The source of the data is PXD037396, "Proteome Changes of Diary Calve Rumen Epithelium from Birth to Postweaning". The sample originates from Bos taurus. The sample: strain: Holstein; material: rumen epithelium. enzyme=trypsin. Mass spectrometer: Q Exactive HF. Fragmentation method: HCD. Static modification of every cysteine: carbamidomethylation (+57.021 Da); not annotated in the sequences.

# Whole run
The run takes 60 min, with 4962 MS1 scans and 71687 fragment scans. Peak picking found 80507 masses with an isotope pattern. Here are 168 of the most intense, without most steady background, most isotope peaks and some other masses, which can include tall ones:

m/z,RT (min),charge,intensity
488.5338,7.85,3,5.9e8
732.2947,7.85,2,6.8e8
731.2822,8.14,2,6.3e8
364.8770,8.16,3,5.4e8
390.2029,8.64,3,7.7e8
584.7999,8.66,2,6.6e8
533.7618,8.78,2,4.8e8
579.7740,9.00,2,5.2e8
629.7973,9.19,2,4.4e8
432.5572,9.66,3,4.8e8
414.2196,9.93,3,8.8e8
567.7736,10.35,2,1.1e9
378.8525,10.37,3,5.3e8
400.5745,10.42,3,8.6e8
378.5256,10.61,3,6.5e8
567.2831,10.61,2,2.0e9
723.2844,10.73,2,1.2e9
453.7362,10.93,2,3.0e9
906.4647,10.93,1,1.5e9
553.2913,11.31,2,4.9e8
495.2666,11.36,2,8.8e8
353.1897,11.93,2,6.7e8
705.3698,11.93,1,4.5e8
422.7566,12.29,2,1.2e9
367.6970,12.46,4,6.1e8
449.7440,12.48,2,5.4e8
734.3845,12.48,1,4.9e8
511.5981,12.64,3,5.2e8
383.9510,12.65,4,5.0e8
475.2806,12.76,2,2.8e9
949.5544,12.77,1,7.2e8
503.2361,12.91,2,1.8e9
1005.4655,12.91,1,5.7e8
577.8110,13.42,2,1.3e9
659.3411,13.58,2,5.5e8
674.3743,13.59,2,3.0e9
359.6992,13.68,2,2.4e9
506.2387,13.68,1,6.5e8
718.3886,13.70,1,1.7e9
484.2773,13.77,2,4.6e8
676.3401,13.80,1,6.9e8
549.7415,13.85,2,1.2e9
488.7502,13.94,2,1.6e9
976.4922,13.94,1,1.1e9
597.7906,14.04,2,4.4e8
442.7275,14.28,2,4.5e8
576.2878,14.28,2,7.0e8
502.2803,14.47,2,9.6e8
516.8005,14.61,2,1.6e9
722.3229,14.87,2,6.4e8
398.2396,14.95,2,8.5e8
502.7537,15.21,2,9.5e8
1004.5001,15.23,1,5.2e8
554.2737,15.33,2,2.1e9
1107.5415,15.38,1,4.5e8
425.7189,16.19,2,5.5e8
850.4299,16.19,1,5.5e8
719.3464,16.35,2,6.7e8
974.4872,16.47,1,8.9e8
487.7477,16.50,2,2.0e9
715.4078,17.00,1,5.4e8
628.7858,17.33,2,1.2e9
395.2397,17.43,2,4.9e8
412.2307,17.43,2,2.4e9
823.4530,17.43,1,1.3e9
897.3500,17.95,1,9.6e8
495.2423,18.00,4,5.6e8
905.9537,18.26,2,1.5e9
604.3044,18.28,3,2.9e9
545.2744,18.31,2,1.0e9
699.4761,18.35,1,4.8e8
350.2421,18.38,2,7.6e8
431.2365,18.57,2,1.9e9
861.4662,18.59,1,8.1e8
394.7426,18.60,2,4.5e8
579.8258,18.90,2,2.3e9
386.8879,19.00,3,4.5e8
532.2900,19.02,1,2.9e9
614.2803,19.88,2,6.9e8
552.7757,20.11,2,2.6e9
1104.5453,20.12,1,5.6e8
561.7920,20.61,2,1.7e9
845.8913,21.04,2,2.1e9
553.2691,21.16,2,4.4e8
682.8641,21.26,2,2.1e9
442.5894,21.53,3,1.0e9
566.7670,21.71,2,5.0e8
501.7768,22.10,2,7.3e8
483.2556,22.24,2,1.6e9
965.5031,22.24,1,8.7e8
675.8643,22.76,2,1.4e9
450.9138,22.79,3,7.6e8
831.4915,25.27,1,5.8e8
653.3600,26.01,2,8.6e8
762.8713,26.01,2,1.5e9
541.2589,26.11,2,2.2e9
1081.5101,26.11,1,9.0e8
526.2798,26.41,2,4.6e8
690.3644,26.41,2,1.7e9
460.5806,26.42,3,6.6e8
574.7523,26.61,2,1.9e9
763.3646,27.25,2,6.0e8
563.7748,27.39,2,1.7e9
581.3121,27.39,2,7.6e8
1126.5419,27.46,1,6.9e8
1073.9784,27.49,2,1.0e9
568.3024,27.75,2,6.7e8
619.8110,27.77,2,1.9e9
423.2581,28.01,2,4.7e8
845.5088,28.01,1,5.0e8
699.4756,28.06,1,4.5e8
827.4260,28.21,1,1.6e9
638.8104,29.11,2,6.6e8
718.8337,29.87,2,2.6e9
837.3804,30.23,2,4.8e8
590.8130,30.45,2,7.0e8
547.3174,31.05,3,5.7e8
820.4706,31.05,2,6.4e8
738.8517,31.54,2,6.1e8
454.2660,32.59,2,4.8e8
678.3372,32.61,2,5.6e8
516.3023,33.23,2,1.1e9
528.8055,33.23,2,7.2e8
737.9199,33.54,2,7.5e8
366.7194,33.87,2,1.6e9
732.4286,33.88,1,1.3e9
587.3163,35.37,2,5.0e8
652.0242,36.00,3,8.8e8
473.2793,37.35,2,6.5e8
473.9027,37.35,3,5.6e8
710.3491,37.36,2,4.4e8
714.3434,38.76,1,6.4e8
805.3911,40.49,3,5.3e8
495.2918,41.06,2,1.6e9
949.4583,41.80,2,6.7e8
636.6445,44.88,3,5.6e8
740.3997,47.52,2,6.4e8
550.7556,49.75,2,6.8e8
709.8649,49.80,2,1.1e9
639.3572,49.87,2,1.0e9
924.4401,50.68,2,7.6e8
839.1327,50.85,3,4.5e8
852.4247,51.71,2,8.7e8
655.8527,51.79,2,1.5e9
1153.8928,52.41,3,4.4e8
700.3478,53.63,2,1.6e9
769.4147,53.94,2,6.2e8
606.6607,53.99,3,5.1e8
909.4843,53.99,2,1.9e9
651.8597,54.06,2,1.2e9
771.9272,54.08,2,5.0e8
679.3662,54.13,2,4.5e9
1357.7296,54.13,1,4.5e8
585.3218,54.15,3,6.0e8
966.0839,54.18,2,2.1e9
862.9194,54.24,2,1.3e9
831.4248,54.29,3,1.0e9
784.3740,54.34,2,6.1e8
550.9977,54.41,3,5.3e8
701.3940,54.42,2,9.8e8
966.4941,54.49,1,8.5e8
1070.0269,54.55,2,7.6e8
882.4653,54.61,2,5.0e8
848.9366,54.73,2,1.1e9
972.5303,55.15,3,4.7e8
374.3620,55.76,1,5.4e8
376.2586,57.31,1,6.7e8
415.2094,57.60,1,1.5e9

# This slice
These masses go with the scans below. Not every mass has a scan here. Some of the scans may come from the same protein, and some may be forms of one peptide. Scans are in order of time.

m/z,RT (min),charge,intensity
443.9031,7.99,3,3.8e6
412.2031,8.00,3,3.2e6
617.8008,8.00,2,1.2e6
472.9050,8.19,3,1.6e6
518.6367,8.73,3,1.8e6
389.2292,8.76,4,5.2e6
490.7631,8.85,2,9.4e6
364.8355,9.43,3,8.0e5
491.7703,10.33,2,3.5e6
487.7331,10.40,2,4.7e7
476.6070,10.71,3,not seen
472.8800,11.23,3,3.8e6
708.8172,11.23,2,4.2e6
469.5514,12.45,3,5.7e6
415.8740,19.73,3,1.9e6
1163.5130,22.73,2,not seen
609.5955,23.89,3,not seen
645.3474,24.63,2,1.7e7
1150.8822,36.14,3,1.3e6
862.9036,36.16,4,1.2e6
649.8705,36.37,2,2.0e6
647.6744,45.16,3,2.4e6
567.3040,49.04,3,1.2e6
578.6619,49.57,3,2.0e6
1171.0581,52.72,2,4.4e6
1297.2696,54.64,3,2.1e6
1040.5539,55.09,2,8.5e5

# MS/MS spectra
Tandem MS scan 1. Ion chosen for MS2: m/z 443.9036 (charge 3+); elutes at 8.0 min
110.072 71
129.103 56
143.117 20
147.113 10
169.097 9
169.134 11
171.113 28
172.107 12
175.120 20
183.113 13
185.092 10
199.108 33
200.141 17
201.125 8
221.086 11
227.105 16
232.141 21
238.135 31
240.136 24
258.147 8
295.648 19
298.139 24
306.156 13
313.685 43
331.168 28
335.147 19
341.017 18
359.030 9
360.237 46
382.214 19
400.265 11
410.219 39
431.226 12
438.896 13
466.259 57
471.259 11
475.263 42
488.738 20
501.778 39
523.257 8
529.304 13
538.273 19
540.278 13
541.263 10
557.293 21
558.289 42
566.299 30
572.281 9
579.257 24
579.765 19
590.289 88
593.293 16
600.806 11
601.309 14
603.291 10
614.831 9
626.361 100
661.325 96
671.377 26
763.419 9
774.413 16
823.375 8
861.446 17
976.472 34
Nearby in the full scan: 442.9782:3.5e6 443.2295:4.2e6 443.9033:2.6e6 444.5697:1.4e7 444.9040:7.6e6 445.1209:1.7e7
Shortlist:
- TPEAPAHPEKPR, 99%
Explained peaks: {"H immonium": 110.072, "a2+": 171.113, "y1+": 175.120, "b2+": 199.108, "int(APA)": 240.136, "int(PEA)": 298.139, "int(PAH)": 306.156, "y5++": 313.685, "y6++": 382.214, "y3+": 400.265, "y11+++": 410.219, "y8++": 466.259, "y9++": 501.778, "y4+": 529.304, "y10-H2O++": 557.293, "y10++": 566.299, "int(PEAPAH)": 603.291, "y11++": 614.831, "y5+": 626.361, "y6+": 763.419}
Looks chimeric with: KQVDSLANDKGR [z=3] - y2+ 232.141, y3+ 360.237, b4+ 471.259, y4+ 475.263, b5+ 558.289, b6+ 671.377

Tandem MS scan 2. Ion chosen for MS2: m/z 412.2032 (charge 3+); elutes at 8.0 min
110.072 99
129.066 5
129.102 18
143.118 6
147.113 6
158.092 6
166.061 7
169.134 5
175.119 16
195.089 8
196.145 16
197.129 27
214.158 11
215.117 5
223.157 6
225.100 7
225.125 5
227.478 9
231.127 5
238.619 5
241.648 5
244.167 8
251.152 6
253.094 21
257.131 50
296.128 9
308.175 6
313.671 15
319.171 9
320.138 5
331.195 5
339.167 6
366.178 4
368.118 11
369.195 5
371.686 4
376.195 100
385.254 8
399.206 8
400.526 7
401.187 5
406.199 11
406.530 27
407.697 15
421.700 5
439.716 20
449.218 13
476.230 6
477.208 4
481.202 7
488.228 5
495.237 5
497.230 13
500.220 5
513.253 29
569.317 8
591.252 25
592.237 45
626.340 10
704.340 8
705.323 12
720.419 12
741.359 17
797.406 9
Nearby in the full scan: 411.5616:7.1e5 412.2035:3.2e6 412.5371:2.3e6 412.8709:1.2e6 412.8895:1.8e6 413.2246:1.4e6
Shortlist:
- QLDHDLHGSGR, 99%
Explained peaks: {"H immonium": 110.072, "y1-NH3+": 158.092, "y1+": 175.119, "int(HG)": 195.089, "a2+": 214.158, "y2-NH3+": 215.117, "int(LH-CO)": 223.157, "int(DH-CO)": 225.100, "b2-NH3+": 225.125, "b4-H2O++": 238.619, "int(LH)": 251.152, "int(DH)": 253.094, "y5++": 257.131, "b5-H2O++": 296.128, "y6++": 313.671, "y3+": 319.171, "b3-H2O+": 339.167, "int(LDH)": 366.178, "int(DHD)": 368.118, "y4+": 376.195, "p-H2O+++": 406.199, "p-NH3+++": 406.530, "b7-NH3++": 421.700, "y8++": 439.716, "b4-H2O+": 476.230, "b4-NH3+": 477.208, "int(LDHD)": 481.202, "y9-H2O++": 488.228, "y5-H2O+": 495.237, "y9++": 497.230, "y5+": 513.253, "b5-H2O+": 591.252, "b5-NH3+": 592.237, "y6+": 626.340, "b6-H2O+": 704.340, "b6-NH3+": 705.323, "y7+": 741.359}

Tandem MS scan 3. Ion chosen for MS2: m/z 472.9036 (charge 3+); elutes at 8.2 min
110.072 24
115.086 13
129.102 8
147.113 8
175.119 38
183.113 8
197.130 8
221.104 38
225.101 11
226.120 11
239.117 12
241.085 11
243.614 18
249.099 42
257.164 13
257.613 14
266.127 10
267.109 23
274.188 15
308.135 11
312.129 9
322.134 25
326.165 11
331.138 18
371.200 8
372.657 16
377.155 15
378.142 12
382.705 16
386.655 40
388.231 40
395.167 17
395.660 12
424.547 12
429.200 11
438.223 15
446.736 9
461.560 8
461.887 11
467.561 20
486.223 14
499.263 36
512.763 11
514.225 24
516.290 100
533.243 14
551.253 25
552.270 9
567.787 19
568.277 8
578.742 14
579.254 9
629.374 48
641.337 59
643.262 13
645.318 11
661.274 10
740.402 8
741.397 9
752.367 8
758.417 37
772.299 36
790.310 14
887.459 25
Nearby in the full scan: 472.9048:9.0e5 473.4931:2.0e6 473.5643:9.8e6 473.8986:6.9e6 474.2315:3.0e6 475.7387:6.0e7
Shortlist: none found

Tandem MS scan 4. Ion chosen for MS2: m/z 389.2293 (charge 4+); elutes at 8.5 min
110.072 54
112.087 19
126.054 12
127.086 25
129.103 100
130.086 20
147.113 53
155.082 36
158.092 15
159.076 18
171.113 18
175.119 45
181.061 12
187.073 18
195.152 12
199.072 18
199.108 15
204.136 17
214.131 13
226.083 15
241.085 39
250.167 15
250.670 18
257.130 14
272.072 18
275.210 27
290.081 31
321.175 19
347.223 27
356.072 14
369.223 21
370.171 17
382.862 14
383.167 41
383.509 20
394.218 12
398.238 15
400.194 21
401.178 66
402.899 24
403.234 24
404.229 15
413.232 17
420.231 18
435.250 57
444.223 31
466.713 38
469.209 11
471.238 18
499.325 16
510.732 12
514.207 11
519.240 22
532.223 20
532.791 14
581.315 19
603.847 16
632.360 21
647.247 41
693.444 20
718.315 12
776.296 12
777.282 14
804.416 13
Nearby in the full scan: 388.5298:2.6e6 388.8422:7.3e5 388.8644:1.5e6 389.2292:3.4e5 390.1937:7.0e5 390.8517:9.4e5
Shortlist:
- KGHAAPTPTPVKPPR, 90%
Explained peaks: {"H immonium": 110.072, "R-NH3 immonium": 112.087, "y1-NH3+": 158.092, "y1+": 175.119, "y6++": 347.223, "y3+": 369.223, "b4+": 394.218, "b10-NH3++": 471.238, "y6+": 693.444}

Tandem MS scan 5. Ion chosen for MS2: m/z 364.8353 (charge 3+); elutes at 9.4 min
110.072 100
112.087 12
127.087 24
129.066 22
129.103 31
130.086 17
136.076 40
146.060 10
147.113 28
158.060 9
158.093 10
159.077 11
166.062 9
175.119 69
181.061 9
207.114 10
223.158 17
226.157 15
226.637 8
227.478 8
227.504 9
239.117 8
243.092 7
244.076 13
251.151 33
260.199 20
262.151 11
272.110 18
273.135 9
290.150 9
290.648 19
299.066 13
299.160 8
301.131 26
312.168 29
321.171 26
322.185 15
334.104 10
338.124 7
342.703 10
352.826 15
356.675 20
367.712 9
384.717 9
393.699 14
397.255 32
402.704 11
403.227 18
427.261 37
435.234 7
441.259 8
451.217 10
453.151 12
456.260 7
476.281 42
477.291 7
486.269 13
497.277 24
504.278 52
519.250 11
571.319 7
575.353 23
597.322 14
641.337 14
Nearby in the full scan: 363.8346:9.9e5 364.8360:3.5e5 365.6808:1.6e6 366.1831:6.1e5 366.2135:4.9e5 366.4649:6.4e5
Shortlist:
- QCYHTLDR, 99%
Explained peaks: {"H immonium": 110.072, "R-NH3 immonium": 112.087, "Y immonium": 136.076, "y1-NH3+": 158.093, "y1+": 175.119, "y2+": 290.150, "y5-H2O++": 312.168, "y5++": 321.171, "y6-H2O++": 393.699, "y6++": 402.704, "y3+": 403.227, "y4-H2O+": 486.269, "y4+": 504.278, "y5+": 641.337}

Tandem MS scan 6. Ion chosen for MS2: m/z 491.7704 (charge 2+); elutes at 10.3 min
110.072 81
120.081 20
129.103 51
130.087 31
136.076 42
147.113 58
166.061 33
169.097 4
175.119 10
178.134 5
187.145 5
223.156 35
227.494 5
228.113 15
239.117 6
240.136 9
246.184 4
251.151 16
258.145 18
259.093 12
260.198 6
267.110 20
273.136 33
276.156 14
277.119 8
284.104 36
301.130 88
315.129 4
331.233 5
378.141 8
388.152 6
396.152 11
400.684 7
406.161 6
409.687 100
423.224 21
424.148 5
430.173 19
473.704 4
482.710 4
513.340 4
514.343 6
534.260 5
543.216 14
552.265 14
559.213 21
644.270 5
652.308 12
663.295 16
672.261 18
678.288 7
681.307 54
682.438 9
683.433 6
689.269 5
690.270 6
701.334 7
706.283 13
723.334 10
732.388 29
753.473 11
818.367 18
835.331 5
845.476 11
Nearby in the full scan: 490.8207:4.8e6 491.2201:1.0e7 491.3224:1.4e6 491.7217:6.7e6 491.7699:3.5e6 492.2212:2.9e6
Shortlist:
- HISANEALK, 99%
Explained peaks: {"H immonium": 110.072, "y1-H2O+": 129.103, "y1-NH3+": 130.087, "y1+": 147.113, "a2+": 223.156, "b2+": 251.151, "y2+": 260.198, "int(ANE)": 315.129, "y3+": 331.233, "b6+": 652.308, "b7+": 723.334, "y7+": 732.388, "y8+": 845.476}
Looks chimeric with: YHEEFEK [z=2] - y2+ 276.156, b2+ 301.130, y3+ 423.224, b3+ 430.173, y4+ 552.265, b4+ 559.213, y5+ 681.307, b5+ 706.283, y6+ 818.367, b6+ 835.331

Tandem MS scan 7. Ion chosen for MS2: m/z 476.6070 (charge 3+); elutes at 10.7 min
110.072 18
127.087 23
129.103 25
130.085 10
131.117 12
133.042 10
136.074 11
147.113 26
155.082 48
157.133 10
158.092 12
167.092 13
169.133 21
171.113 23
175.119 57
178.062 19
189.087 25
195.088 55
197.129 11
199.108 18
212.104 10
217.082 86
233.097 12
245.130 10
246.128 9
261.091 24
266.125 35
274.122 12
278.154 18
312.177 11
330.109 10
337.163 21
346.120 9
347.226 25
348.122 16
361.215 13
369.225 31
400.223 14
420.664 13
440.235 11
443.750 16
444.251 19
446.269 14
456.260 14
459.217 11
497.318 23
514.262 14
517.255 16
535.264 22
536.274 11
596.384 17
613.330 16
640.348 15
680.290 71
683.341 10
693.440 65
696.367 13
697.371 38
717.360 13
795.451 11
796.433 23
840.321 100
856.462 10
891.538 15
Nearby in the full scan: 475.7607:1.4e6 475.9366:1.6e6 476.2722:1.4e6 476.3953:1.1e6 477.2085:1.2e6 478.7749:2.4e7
Shortlist:
- GHAAPTPTPVKPPR isolated at M+2, 99%
Explained peaks: {"H immonium": 110.072, "y1-NH3+": 158.092, "a2+": 167.092, "y1+": 175.119, "b2+": 195.088, "b3+": 266.125, "b4+": 337.163, "y6++": 347.226, "y3+": 369.225, "y8++": 446.269, "y4+": 497.318, "b6-H2O+": 517.255, "b6+": 535.264, "y5+": 596.384, "y6+": 693.440, "y8+": 891.538}

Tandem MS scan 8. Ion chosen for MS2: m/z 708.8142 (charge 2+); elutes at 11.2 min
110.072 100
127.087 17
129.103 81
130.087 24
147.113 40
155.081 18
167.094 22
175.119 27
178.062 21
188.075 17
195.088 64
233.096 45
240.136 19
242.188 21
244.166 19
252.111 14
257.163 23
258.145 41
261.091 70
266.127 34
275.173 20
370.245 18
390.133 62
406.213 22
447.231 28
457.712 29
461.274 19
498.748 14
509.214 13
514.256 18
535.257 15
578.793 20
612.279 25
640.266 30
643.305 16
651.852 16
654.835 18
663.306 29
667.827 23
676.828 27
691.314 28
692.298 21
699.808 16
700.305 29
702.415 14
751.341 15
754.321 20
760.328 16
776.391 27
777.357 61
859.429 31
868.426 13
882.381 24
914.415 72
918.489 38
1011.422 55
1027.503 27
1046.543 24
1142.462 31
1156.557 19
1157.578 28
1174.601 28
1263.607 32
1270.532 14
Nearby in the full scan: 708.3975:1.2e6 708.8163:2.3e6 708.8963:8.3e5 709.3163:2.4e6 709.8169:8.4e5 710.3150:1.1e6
Shortlist:
- MEELHNQEMQK, 99%
Explained peaks: {"H immonium": 110.072, "y1-H2O+": 129.103, "y1-NH3+": 130.087, "y1+": 147.113, "a2+": 233.096, "int(HN)": 252.111, "y2-H2O+": 257.163, "y2-NH3+": 258.145, "b2+": 261.091, "y2+": 275.173, "b3+": 390.133, "y3+": 406.213, "y7++": 457.712, "int(HNQE)": 509.214, "y8++": 514.256, "y4+": 535.257, "y10++": 643.305, "y5+": 663.306, "p-H2O++": 699.808, "p-NH3++": 700.305, "b6+": 754.321, "y6-NH3+": 760.328, "y6+": 777.357, "b7+": 882.381, "y7+": 914.415, "b8+": 1011.422, "y8+": 1027.503, "b9+": 1142.462, "y9+": 1156.557, "b10+": 1270.532}

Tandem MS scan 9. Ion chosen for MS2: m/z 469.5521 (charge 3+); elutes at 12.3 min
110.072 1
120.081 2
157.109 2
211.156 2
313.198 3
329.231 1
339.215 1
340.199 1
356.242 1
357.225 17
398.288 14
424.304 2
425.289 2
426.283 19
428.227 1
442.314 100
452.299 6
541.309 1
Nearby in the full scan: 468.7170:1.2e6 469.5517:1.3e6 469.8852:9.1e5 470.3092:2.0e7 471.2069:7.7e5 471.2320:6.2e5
Shortlist:
- KGDECEFLGHSK, 60%
Explained peaks: {"H immonium": 110.072, "F immonium": 120.081, "y4+": 428.227, "y5+": 541.309}

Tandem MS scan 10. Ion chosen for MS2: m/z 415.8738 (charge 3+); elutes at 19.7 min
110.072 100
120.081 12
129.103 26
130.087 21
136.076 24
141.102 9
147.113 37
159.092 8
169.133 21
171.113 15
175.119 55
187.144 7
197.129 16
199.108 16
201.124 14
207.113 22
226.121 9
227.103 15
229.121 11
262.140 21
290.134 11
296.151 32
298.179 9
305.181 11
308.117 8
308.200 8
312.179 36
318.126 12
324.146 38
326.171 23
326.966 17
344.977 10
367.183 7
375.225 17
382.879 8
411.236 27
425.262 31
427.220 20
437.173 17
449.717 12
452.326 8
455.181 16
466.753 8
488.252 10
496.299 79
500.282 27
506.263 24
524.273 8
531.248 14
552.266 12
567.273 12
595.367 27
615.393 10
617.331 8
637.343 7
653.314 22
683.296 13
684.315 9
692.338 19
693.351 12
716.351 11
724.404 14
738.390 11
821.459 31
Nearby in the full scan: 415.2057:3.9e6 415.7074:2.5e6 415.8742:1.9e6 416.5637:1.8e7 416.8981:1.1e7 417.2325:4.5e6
Shortlist:
- AYICTHPLDR, 99%
Explained peaks: {"H immonium": 110.072, "Y immonium": 136.076, "y1+": 175.119, "a2+": 207.113, "int(PLD)": 326.171, "y7++": 449.717, "y4+": 500.282, "y8++": 506.263, "y5+": 637.343, "y6+": 738.390}

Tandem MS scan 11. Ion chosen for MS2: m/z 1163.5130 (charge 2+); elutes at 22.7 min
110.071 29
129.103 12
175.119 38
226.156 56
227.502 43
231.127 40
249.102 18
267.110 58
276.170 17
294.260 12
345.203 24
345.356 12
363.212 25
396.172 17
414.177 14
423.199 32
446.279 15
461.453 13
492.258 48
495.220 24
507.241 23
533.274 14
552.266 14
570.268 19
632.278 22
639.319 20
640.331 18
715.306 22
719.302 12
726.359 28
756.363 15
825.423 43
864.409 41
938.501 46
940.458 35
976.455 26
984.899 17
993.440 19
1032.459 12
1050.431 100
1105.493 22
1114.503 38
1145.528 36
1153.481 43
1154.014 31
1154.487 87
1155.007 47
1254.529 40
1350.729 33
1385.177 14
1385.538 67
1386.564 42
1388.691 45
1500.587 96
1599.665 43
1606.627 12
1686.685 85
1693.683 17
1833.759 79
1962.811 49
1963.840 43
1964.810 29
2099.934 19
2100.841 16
Shortlist:
- PKHEFSVDMTCEGCSNAVTR isolated at M+1, 99%
Explained peaks: {"H immonium": 110.071, "y1+": 175.119, "b2+": 226.156, "int(HE)": 267.110, "y2+": 276.170, "b3-H2O+": 345.203, "b3+": 363.212, "int(HEF)": 414.177, "y4+": 446.279, "b4+": 492.258, "b5+": 639.319, "b6+": 726.359, "b7+": 825.423, "y8+": 864.409, "b8+": 940.458, "y9+": 993.440, "y18++": 1050.431, "y19-H2O++": 1105.493, "y10+": 1153.481, "p-H2O++": 1154.014, "p-NH3++": 1154.487, "y11+": 1254.529, "y12+": 1385.538, "y13+": 1500.587, "y14+": 1599.665, "y15+": 1686.685, "y16+": 1833.759, "y17+": 1962.811}

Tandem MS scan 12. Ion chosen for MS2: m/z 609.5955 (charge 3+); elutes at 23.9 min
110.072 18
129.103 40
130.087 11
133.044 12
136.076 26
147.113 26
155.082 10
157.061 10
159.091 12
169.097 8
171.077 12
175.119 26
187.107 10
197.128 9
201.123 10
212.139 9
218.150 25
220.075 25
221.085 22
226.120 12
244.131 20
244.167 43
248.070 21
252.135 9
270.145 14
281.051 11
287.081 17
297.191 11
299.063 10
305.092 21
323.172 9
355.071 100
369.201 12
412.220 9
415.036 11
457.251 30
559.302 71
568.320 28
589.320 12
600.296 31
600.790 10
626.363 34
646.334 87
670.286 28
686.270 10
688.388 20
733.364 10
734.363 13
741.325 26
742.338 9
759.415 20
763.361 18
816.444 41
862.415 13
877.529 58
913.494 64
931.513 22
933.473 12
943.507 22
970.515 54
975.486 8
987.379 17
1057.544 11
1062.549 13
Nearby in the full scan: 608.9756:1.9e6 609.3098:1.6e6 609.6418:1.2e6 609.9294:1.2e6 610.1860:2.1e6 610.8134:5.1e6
Shortlist:
- LGHSCMWDVAGEDGHR, 90%
Explained peaks: {"H immonium": 110.072, "C(cam) immonium": 133.044, "W immonium": 159.091, "y1+": 175.119, "y3+": 369.201, "y6+": 670.286, "b6+": 686.270, "y7+": 741.325, "b8+": 987.379}
Looks chimeric with: CSGPGLSPGMVR [z=2] - b2+ 248.070, b3+ 305.092, y5+ 559.302, y6+ 646.334, y7+ 759.415, y9+ 913.494, y10+ 970.515, y11+ 1057.544

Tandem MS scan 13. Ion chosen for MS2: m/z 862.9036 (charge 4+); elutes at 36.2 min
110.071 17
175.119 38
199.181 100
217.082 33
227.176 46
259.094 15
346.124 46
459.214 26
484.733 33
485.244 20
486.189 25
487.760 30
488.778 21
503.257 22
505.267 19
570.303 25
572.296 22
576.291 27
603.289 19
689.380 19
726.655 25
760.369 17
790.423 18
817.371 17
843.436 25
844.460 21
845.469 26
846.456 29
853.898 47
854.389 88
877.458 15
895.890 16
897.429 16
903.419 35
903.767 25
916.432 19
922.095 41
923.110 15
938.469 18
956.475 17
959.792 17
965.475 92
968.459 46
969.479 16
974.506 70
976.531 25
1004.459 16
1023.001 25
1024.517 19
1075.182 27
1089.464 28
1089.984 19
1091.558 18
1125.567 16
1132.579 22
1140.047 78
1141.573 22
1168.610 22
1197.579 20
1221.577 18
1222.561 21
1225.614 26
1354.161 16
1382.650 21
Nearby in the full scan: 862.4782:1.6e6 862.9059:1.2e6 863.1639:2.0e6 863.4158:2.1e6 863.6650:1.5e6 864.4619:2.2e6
Shortlist:
- LLSEEIGPSEDPHDPERDTQAGTPSTLALCGR, 90%
Explained peaks: {"H immonium": 110.071, "y1+": 175.119, "a2+": 199.181, "int(SE)": 217.082, "b2+": 227.176, "int(EE)": 259.094, "int(SEE)": 346.124, "y9++": 487.760, "b5+": 572.296, "y5+": 576.291, "y6+": 689.380, "y21+++": 760.369, "y7+": 790.423, "y16-H2O++": 843.436, "y8+": 877.458, "y26+++": 922.095, "y18-H2O++": 956.475, "y27+++": 959.792, "y18++": 965.475, "y9+": 974.506, "y19++": 1023.001, "y11+": 1132.579, "y21++": 1140.047, "y22++": 1197.579, "y26++": 1382.650}

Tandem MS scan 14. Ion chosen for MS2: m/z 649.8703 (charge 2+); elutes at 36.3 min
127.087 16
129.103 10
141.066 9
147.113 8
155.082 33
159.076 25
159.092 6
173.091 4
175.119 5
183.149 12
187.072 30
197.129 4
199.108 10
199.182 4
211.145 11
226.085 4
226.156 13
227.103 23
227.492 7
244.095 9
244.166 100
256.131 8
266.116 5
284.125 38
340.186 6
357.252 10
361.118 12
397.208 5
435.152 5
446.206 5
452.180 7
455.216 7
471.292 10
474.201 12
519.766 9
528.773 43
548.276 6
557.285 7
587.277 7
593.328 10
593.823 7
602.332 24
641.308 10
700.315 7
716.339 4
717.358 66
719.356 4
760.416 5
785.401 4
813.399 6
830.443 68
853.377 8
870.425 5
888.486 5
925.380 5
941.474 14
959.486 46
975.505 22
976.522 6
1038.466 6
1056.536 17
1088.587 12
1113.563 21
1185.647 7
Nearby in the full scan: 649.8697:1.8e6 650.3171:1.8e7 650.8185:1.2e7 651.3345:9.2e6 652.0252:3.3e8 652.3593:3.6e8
Shortlist:
- IPLSQEEITLR, 90%
Explained peaks: {"y1+": 175.119, "a2+": 183.149, "b2+": 211.145, "y10++": 593.328, "y6+": 760.416, "y7+": 888.486, "y8+": 975.505, "y9+": 1088.587, "y10+": 1185.647}
Looks chimeric with: GEGPELDMNLPK [z=2] - y1+ 147.113, b2+ 187.072, b3+ 244.095, y2+ 244.166, y3+ 357.252, y4+ 471.292, y5+ 602.332, y6+ 717.358, y7+ 830.443, y8+ 959.486, y9+ 1056.536, y10+ 1113.563

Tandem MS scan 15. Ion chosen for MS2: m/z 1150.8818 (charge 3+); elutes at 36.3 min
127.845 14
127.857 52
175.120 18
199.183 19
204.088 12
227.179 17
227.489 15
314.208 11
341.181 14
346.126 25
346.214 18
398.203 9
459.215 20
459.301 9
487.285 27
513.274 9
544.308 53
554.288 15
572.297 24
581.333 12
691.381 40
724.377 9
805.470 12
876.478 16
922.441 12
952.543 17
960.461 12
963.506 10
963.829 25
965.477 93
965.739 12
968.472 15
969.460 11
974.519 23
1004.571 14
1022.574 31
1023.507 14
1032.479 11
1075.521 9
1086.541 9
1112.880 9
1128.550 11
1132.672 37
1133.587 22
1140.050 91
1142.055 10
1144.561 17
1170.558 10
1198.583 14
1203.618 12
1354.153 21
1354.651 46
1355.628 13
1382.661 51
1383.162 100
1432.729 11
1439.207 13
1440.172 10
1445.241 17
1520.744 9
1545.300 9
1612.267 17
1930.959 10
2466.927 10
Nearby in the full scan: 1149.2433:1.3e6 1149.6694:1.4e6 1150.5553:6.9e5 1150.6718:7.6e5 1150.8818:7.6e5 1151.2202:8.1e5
Shortlist:
- LLSEEIGPSEDPHDPERDTQAGTPSTLALCGR isolated at M+2, 90%
Explained peaks: {"y1+": 175.120, "a2+": 199.183, "b2+": 227.179, "b3+": 314.208, "int(SEE)": 346.126, "b5-H2O+": 554.288, "b5+": 572.297, "y18++": 965.477, "y9+": 974.519, "y21++": 1140.050, "p-NH3+++": 1144.561, "b11+": 1170.558, "y12+": 1203.618, "y14+": 1432.729, "b29-NH3++": 1520.744}

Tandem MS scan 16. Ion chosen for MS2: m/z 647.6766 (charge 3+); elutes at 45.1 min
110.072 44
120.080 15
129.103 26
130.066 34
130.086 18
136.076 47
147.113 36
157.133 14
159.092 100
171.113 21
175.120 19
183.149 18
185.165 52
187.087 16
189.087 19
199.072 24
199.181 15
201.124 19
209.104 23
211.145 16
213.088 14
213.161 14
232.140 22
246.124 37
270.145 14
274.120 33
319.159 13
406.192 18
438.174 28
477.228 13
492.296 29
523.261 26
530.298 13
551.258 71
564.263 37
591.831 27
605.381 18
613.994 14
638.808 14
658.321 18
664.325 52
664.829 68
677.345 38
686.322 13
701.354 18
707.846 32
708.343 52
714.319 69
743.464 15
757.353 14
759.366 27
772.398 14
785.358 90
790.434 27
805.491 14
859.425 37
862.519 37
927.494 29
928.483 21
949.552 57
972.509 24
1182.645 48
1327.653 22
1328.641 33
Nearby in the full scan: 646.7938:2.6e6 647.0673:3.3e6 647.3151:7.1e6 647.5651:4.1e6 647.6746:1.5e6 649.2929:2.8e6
Shortlist:
- TPCSSLLPLLSAHTATSGK, 90%
Explained peaks: {"H immonium": 110.072, "y1-H2O+": 129.103, "y1-NH3+": 130.086, "y1+": 147.113, "a2+": 171.113, "y12++": 591.831, "y18+++": 613.994, "y7+": 701.354, "b7+": 759.366, "y8+": 772.398, "y9+": 859.425, "y10+": 972.509, "y12+": 1182.645}

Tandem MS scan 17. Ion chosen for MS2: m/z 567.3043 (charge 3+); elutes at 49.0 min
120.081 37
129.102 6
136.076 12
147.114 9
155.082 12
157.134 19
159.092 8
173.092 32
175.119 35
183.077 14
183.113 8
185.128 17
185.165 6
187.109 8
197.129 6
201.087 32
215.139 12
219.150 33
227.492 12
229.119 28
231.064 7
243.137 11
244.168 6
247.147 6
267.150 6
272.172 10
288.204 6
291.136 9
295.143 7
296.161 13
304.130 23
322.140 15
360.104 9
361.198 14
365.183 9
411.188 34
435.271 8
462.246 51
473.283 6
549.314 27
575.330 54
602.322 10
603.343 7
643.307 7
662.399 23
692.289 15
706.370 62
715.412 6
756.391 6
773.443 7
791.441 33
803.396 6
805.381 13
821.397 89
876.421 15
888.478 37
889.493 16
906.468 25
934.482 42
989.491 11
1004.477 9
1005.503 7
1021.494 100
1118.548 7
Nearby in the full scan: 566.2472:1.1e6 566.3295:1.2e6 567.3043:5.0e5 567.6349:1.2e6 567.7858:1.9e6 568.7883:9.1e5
Shortlist:
- LALGGGLELALGCHYR, 90%
Explained peaks: {"Y immonium": 136.076, "a2+": 157.134, "y1+": 175.119, "b2+": 185.128, "y5+": 692.289, "y6+": 805.381, "y7+": 876.421, "y8+": 989.491, "y9+": 1118.548}
Looks chimeric with: EALDMLTWR [z=2] - b2+ 201.087, y2+ 361.198, y3+ 462.246, y4+ 575.330, y5+ 706.370, y6+ 821.397, y7+ 934.482

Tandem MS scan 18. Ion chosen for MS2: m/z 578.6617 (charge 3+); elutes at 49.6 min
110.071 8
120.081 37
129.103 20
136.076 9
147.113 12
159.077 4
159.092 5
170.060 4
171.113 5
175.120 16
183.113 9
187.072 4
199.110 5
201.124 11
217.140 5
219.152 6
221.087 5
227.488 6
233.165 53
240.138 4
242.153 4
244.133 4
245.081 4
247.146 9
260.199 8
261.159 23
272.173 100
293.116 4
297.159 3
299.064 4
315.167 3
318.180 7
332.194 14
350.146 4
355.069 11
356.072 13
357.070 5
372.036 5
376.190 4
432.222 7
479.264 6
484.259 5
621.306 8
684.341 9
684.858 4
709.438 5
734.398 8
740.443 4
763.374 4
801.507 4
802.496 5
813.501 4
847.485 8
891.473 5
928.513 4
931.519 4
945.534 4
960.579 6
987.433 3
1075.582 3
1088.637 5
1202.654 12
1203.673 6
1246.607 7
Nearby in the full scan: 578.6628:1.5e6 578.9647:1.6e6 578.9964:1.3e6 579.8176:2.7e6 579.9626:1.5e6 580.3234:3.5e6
Shortlist:
- FIGSIQQLIIHPDPR, 99%
Explained peaks: {"H immonium": 110.071, "F immonium": 120.081, "int(IG)": 171.113, "y1+": 175.120, "int(SI-H2O)": 183.113, "int(SI)": 201.124, "a2+": 233.165, "int(IQ)": 242.153, "b2+": 261.159, "y2+": 272.173, "b3+": 318.180, "int(HPD)": 350.146, "y4+": 484.259, "y5+": 621.306, "y6+": 734.398, "y7+": 847.485, "y8+": 960.579, "y9+": 1088.637}

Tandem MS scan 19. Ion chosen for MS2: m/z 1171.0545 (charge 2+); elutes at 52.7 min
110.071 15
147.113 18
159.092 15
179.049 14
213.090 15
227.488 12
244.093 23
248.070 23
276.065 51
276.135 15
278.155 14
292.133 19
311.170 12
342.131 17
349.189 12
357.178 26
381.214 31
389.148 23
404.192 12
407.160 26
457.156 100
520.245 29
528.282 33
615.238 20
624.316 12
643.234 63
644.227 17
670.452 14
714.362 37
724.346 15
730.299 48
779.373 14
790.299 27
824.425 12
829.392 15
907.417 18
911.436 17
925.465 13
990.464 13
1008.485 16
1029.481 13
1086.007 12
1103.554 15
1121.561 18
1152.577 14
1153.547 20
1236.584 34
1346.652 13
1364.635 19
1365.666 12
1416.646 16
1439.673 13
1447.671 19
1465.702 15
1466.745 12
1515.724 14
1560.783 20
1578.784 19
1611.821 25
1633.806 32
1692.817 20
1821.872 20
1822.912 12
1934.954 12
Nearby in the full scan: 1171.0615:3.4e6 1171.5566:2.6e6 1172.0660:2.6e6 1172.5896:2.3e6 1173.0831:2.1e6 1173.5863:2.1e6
Shortlist:
- EENVGLHQTLDQTLNELN[Deamidated]CI, 98%
Explained peaks: {"H immonium": 110.071, "y2+": 292.133, "int(LDQ)": 357.178, "y3-H2O+": 389.148, "y3+": 407.160, "y4+": 520.245, "b13-H2O++": 724.346, "b7+": 779.373, "b8+": 907.417, "b16++": 911.436, "b9-H2O+": 990.464, "b9+": 1008.485, "b10-H2O+": 1103.554, "b10+": 1121.561, "b11+": 1236.584, "b12-H2O+": 1346.652, "b12+": 1364.635, "y12-H2O+": 1416.646, "b13-H2O+": 1447.671, "b13+": 1465.702, "b14-H2O+": 1560.783, "b14+": 1578.784, "b15+": 1692.817, "b16+": 1821.872, "b17+": 1934.954}

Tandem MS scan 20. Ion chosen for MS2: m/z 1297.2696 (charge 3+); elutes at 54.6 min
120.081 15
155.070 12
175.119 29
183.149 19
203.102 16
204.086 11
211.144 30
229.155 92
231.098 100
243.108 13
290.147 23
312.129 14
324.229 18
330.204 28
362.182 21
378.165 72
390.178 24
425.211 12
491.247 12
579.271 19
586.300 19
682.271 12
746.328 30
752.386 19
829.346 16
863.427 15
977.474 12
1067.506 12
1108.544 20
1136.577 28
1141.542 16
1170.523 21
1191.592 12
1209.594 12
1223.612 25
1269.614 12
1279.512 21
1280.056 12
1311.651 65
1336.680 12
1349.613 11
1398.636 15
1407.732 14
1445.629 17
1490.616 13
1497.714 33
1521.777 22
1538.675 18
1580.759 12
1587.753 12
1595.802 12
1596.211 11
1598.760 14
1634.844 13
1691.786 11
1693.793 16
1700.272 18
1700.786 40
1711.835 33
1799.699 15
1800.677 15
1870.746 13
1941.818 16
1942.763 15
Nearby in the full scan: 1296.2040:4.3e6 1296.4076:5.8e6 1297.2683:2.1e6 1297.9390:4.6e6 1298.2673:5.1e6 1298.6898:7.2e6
Shortlist:
- TEFLPLLSVSFVSENSVVAAGHDCCPMLFNYDDR, 90%
Explained peaks: {"F immonium": 120.081, "y1+": 175.119, "a2+": 203.102, "b2+": 231.098, "y2+": 290.147, "int(LPL)": 324.229, "b3+": 378.165, "b4+": 491.247, "y5+": 682.271, "y6+": 829.346, "y9+": 1170.523, "b23-H2O++": 1191.592, "y25++": 1445.629, "y11+": 1490.616, "y27++": 1538.675, "y30-NH3++": 1691.786, "y30++": 1700.272, "y30++ 13C": 1700.786, "y14+": 1799.699, "y15+": 1870.746}

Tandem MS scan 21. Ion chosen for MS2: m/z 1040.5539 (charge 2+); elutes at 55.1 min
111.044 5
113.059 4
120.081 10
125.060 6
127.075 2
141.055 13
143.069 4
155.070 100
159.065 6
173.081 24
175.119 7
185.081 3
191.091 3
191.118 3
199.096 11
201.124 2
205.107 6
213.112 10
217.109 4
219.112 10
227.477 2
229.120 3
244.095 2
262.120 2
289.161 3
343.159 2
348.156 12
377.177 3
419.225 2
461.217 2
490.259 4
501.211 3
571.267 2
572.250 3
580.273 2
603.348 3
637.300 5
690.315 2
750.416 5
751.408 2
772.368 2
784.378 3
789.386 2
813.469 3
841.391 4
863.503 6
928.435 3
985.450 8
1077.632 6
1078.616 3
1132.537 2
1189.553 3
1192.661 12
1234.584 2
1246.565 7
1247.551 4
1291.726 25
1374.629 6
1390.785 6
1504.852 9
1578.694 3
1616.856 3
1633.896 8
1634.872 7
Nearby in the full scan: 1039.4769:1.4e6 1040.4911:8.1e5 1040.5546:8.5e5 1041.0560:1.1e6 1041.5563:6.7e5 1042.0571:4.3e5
Shortlist:
- FAEVENVVDTILFLLSDR, 99%
Explained peaks: {"F immonium": 120.081, "y1+": 175.119, "a2+": 191.118, "b2+": 219.112, "b3+": 348.156, "y3+": 377.177, "y4+": 490.259, "y5+": 603.348, "b6+": 690.315, "y6+": 750.416, "b7+": 789.386, "y7+": 863.503, "b9-H2O+": 985.450, "y9+": 1077.632, "y10+": 1192.661, "y11+": 1291.726, "y12+": 1390.785, "y13+": 1504.852, "y14-NH3+": 1616.856, "y14+": 1633.896}

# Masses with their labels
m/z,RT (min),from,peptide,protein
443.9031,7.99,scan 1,TPEAPAHPEKPR,SPATS2L
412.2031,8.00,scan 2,QLDHDLHGSGR,BNIPL
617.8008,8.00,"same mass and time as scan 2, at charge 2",QLDHDLHGSGR,BNIPL
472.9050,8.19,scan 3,unassigned,-
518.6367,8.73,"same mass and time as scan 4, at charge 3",KGHAAPTPTPVKPPR,CAVIN3
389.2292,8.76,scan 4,KGHAAPTPTPVKPPR,CAVIN3
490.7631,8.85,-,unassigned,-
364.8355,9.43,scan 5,QCYHTLDR,BNIPL
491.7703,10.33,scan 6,HISANEALK,EHHADH
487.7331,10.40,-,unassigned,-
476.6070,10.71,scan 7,GHAAPTPTPVKPPR isolated at M+2,CAVIN3
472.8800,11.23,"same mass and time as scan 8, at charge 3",MEELHNQEMQK,SFPQ
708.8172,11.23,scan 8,MEELHNQEMQK,SFPQ
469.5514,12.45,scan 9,KGDECEFLGHSK (uncertain),"TUFM, if the peptide is right"
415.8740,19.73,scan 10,AYICTHPLDR,ACAD9
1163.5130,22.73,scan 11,PKHEFSVDMTCEGCSNAVTR isolated at M+1,ATOX1
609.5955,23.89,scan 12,LGHSCMWDVAGEDGHR,BNIPL
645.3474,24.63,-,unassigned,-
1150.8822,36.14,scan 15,LLSEEIGPSEDPHDPERDTQAGTPSTLALCGR isolated at M+2,BNIPL
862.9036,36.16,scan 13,LLSEEIGPSEDPHDPERDTQAGTPSTLALCGR,BNIPL
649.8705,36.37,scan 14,IPLSQEEITLR,MCCC1
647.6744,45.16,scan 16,TPCSSLLPLLSAHTATSGK,SPATS2L
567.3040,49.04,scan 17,LALGGGLELALGCHYR,EHHADH
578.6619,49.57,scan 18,FIGSIQQLIIHPDPR,COL15A1
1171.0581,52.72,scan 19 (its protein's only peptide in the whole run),EENVGLHQTLDQTLNELN[Deamidated]CI,TPM4 (rests on one peptide)
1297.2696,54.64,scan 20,TEFLPLLSVSFVSENSVVAAGHDCCPMLFNYDDR,ARPC1A
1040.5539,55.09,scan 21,FAEVENVVDTILFLLSDR,DCXR

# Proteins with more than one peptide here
- Scans 1 and 16: 2 peptides of Spermatogenesis associated serine rich 2 like (SPATS2L, A0A3Q1NMR2). These scans cover residues 373-391 and 506-517 of its 566 residues.
- Scans 2, 5, 12, 13 and 15: 4 peptides of Bcl-2/adenovirus E1B 19 kDa-interacting protein 2-like protein (BNIPL, Q17QP4). These scans cover residues 48-79, 161-176, 275-282 and 345-355 of its 356 residues.
- Scans 4 and 7: 2 peptides of Caveolae-associated protein 3 (CAVIN3, A4FV37). These scans cover residues 195-209 of its 260 residues.
- Scans 6 and 17: 2 peptides of Peroxisomal bifunctional enzyme (EHHADH, A0AAA9SND8). These scans cover residues 97-112 and 157-165 of its 723 residues.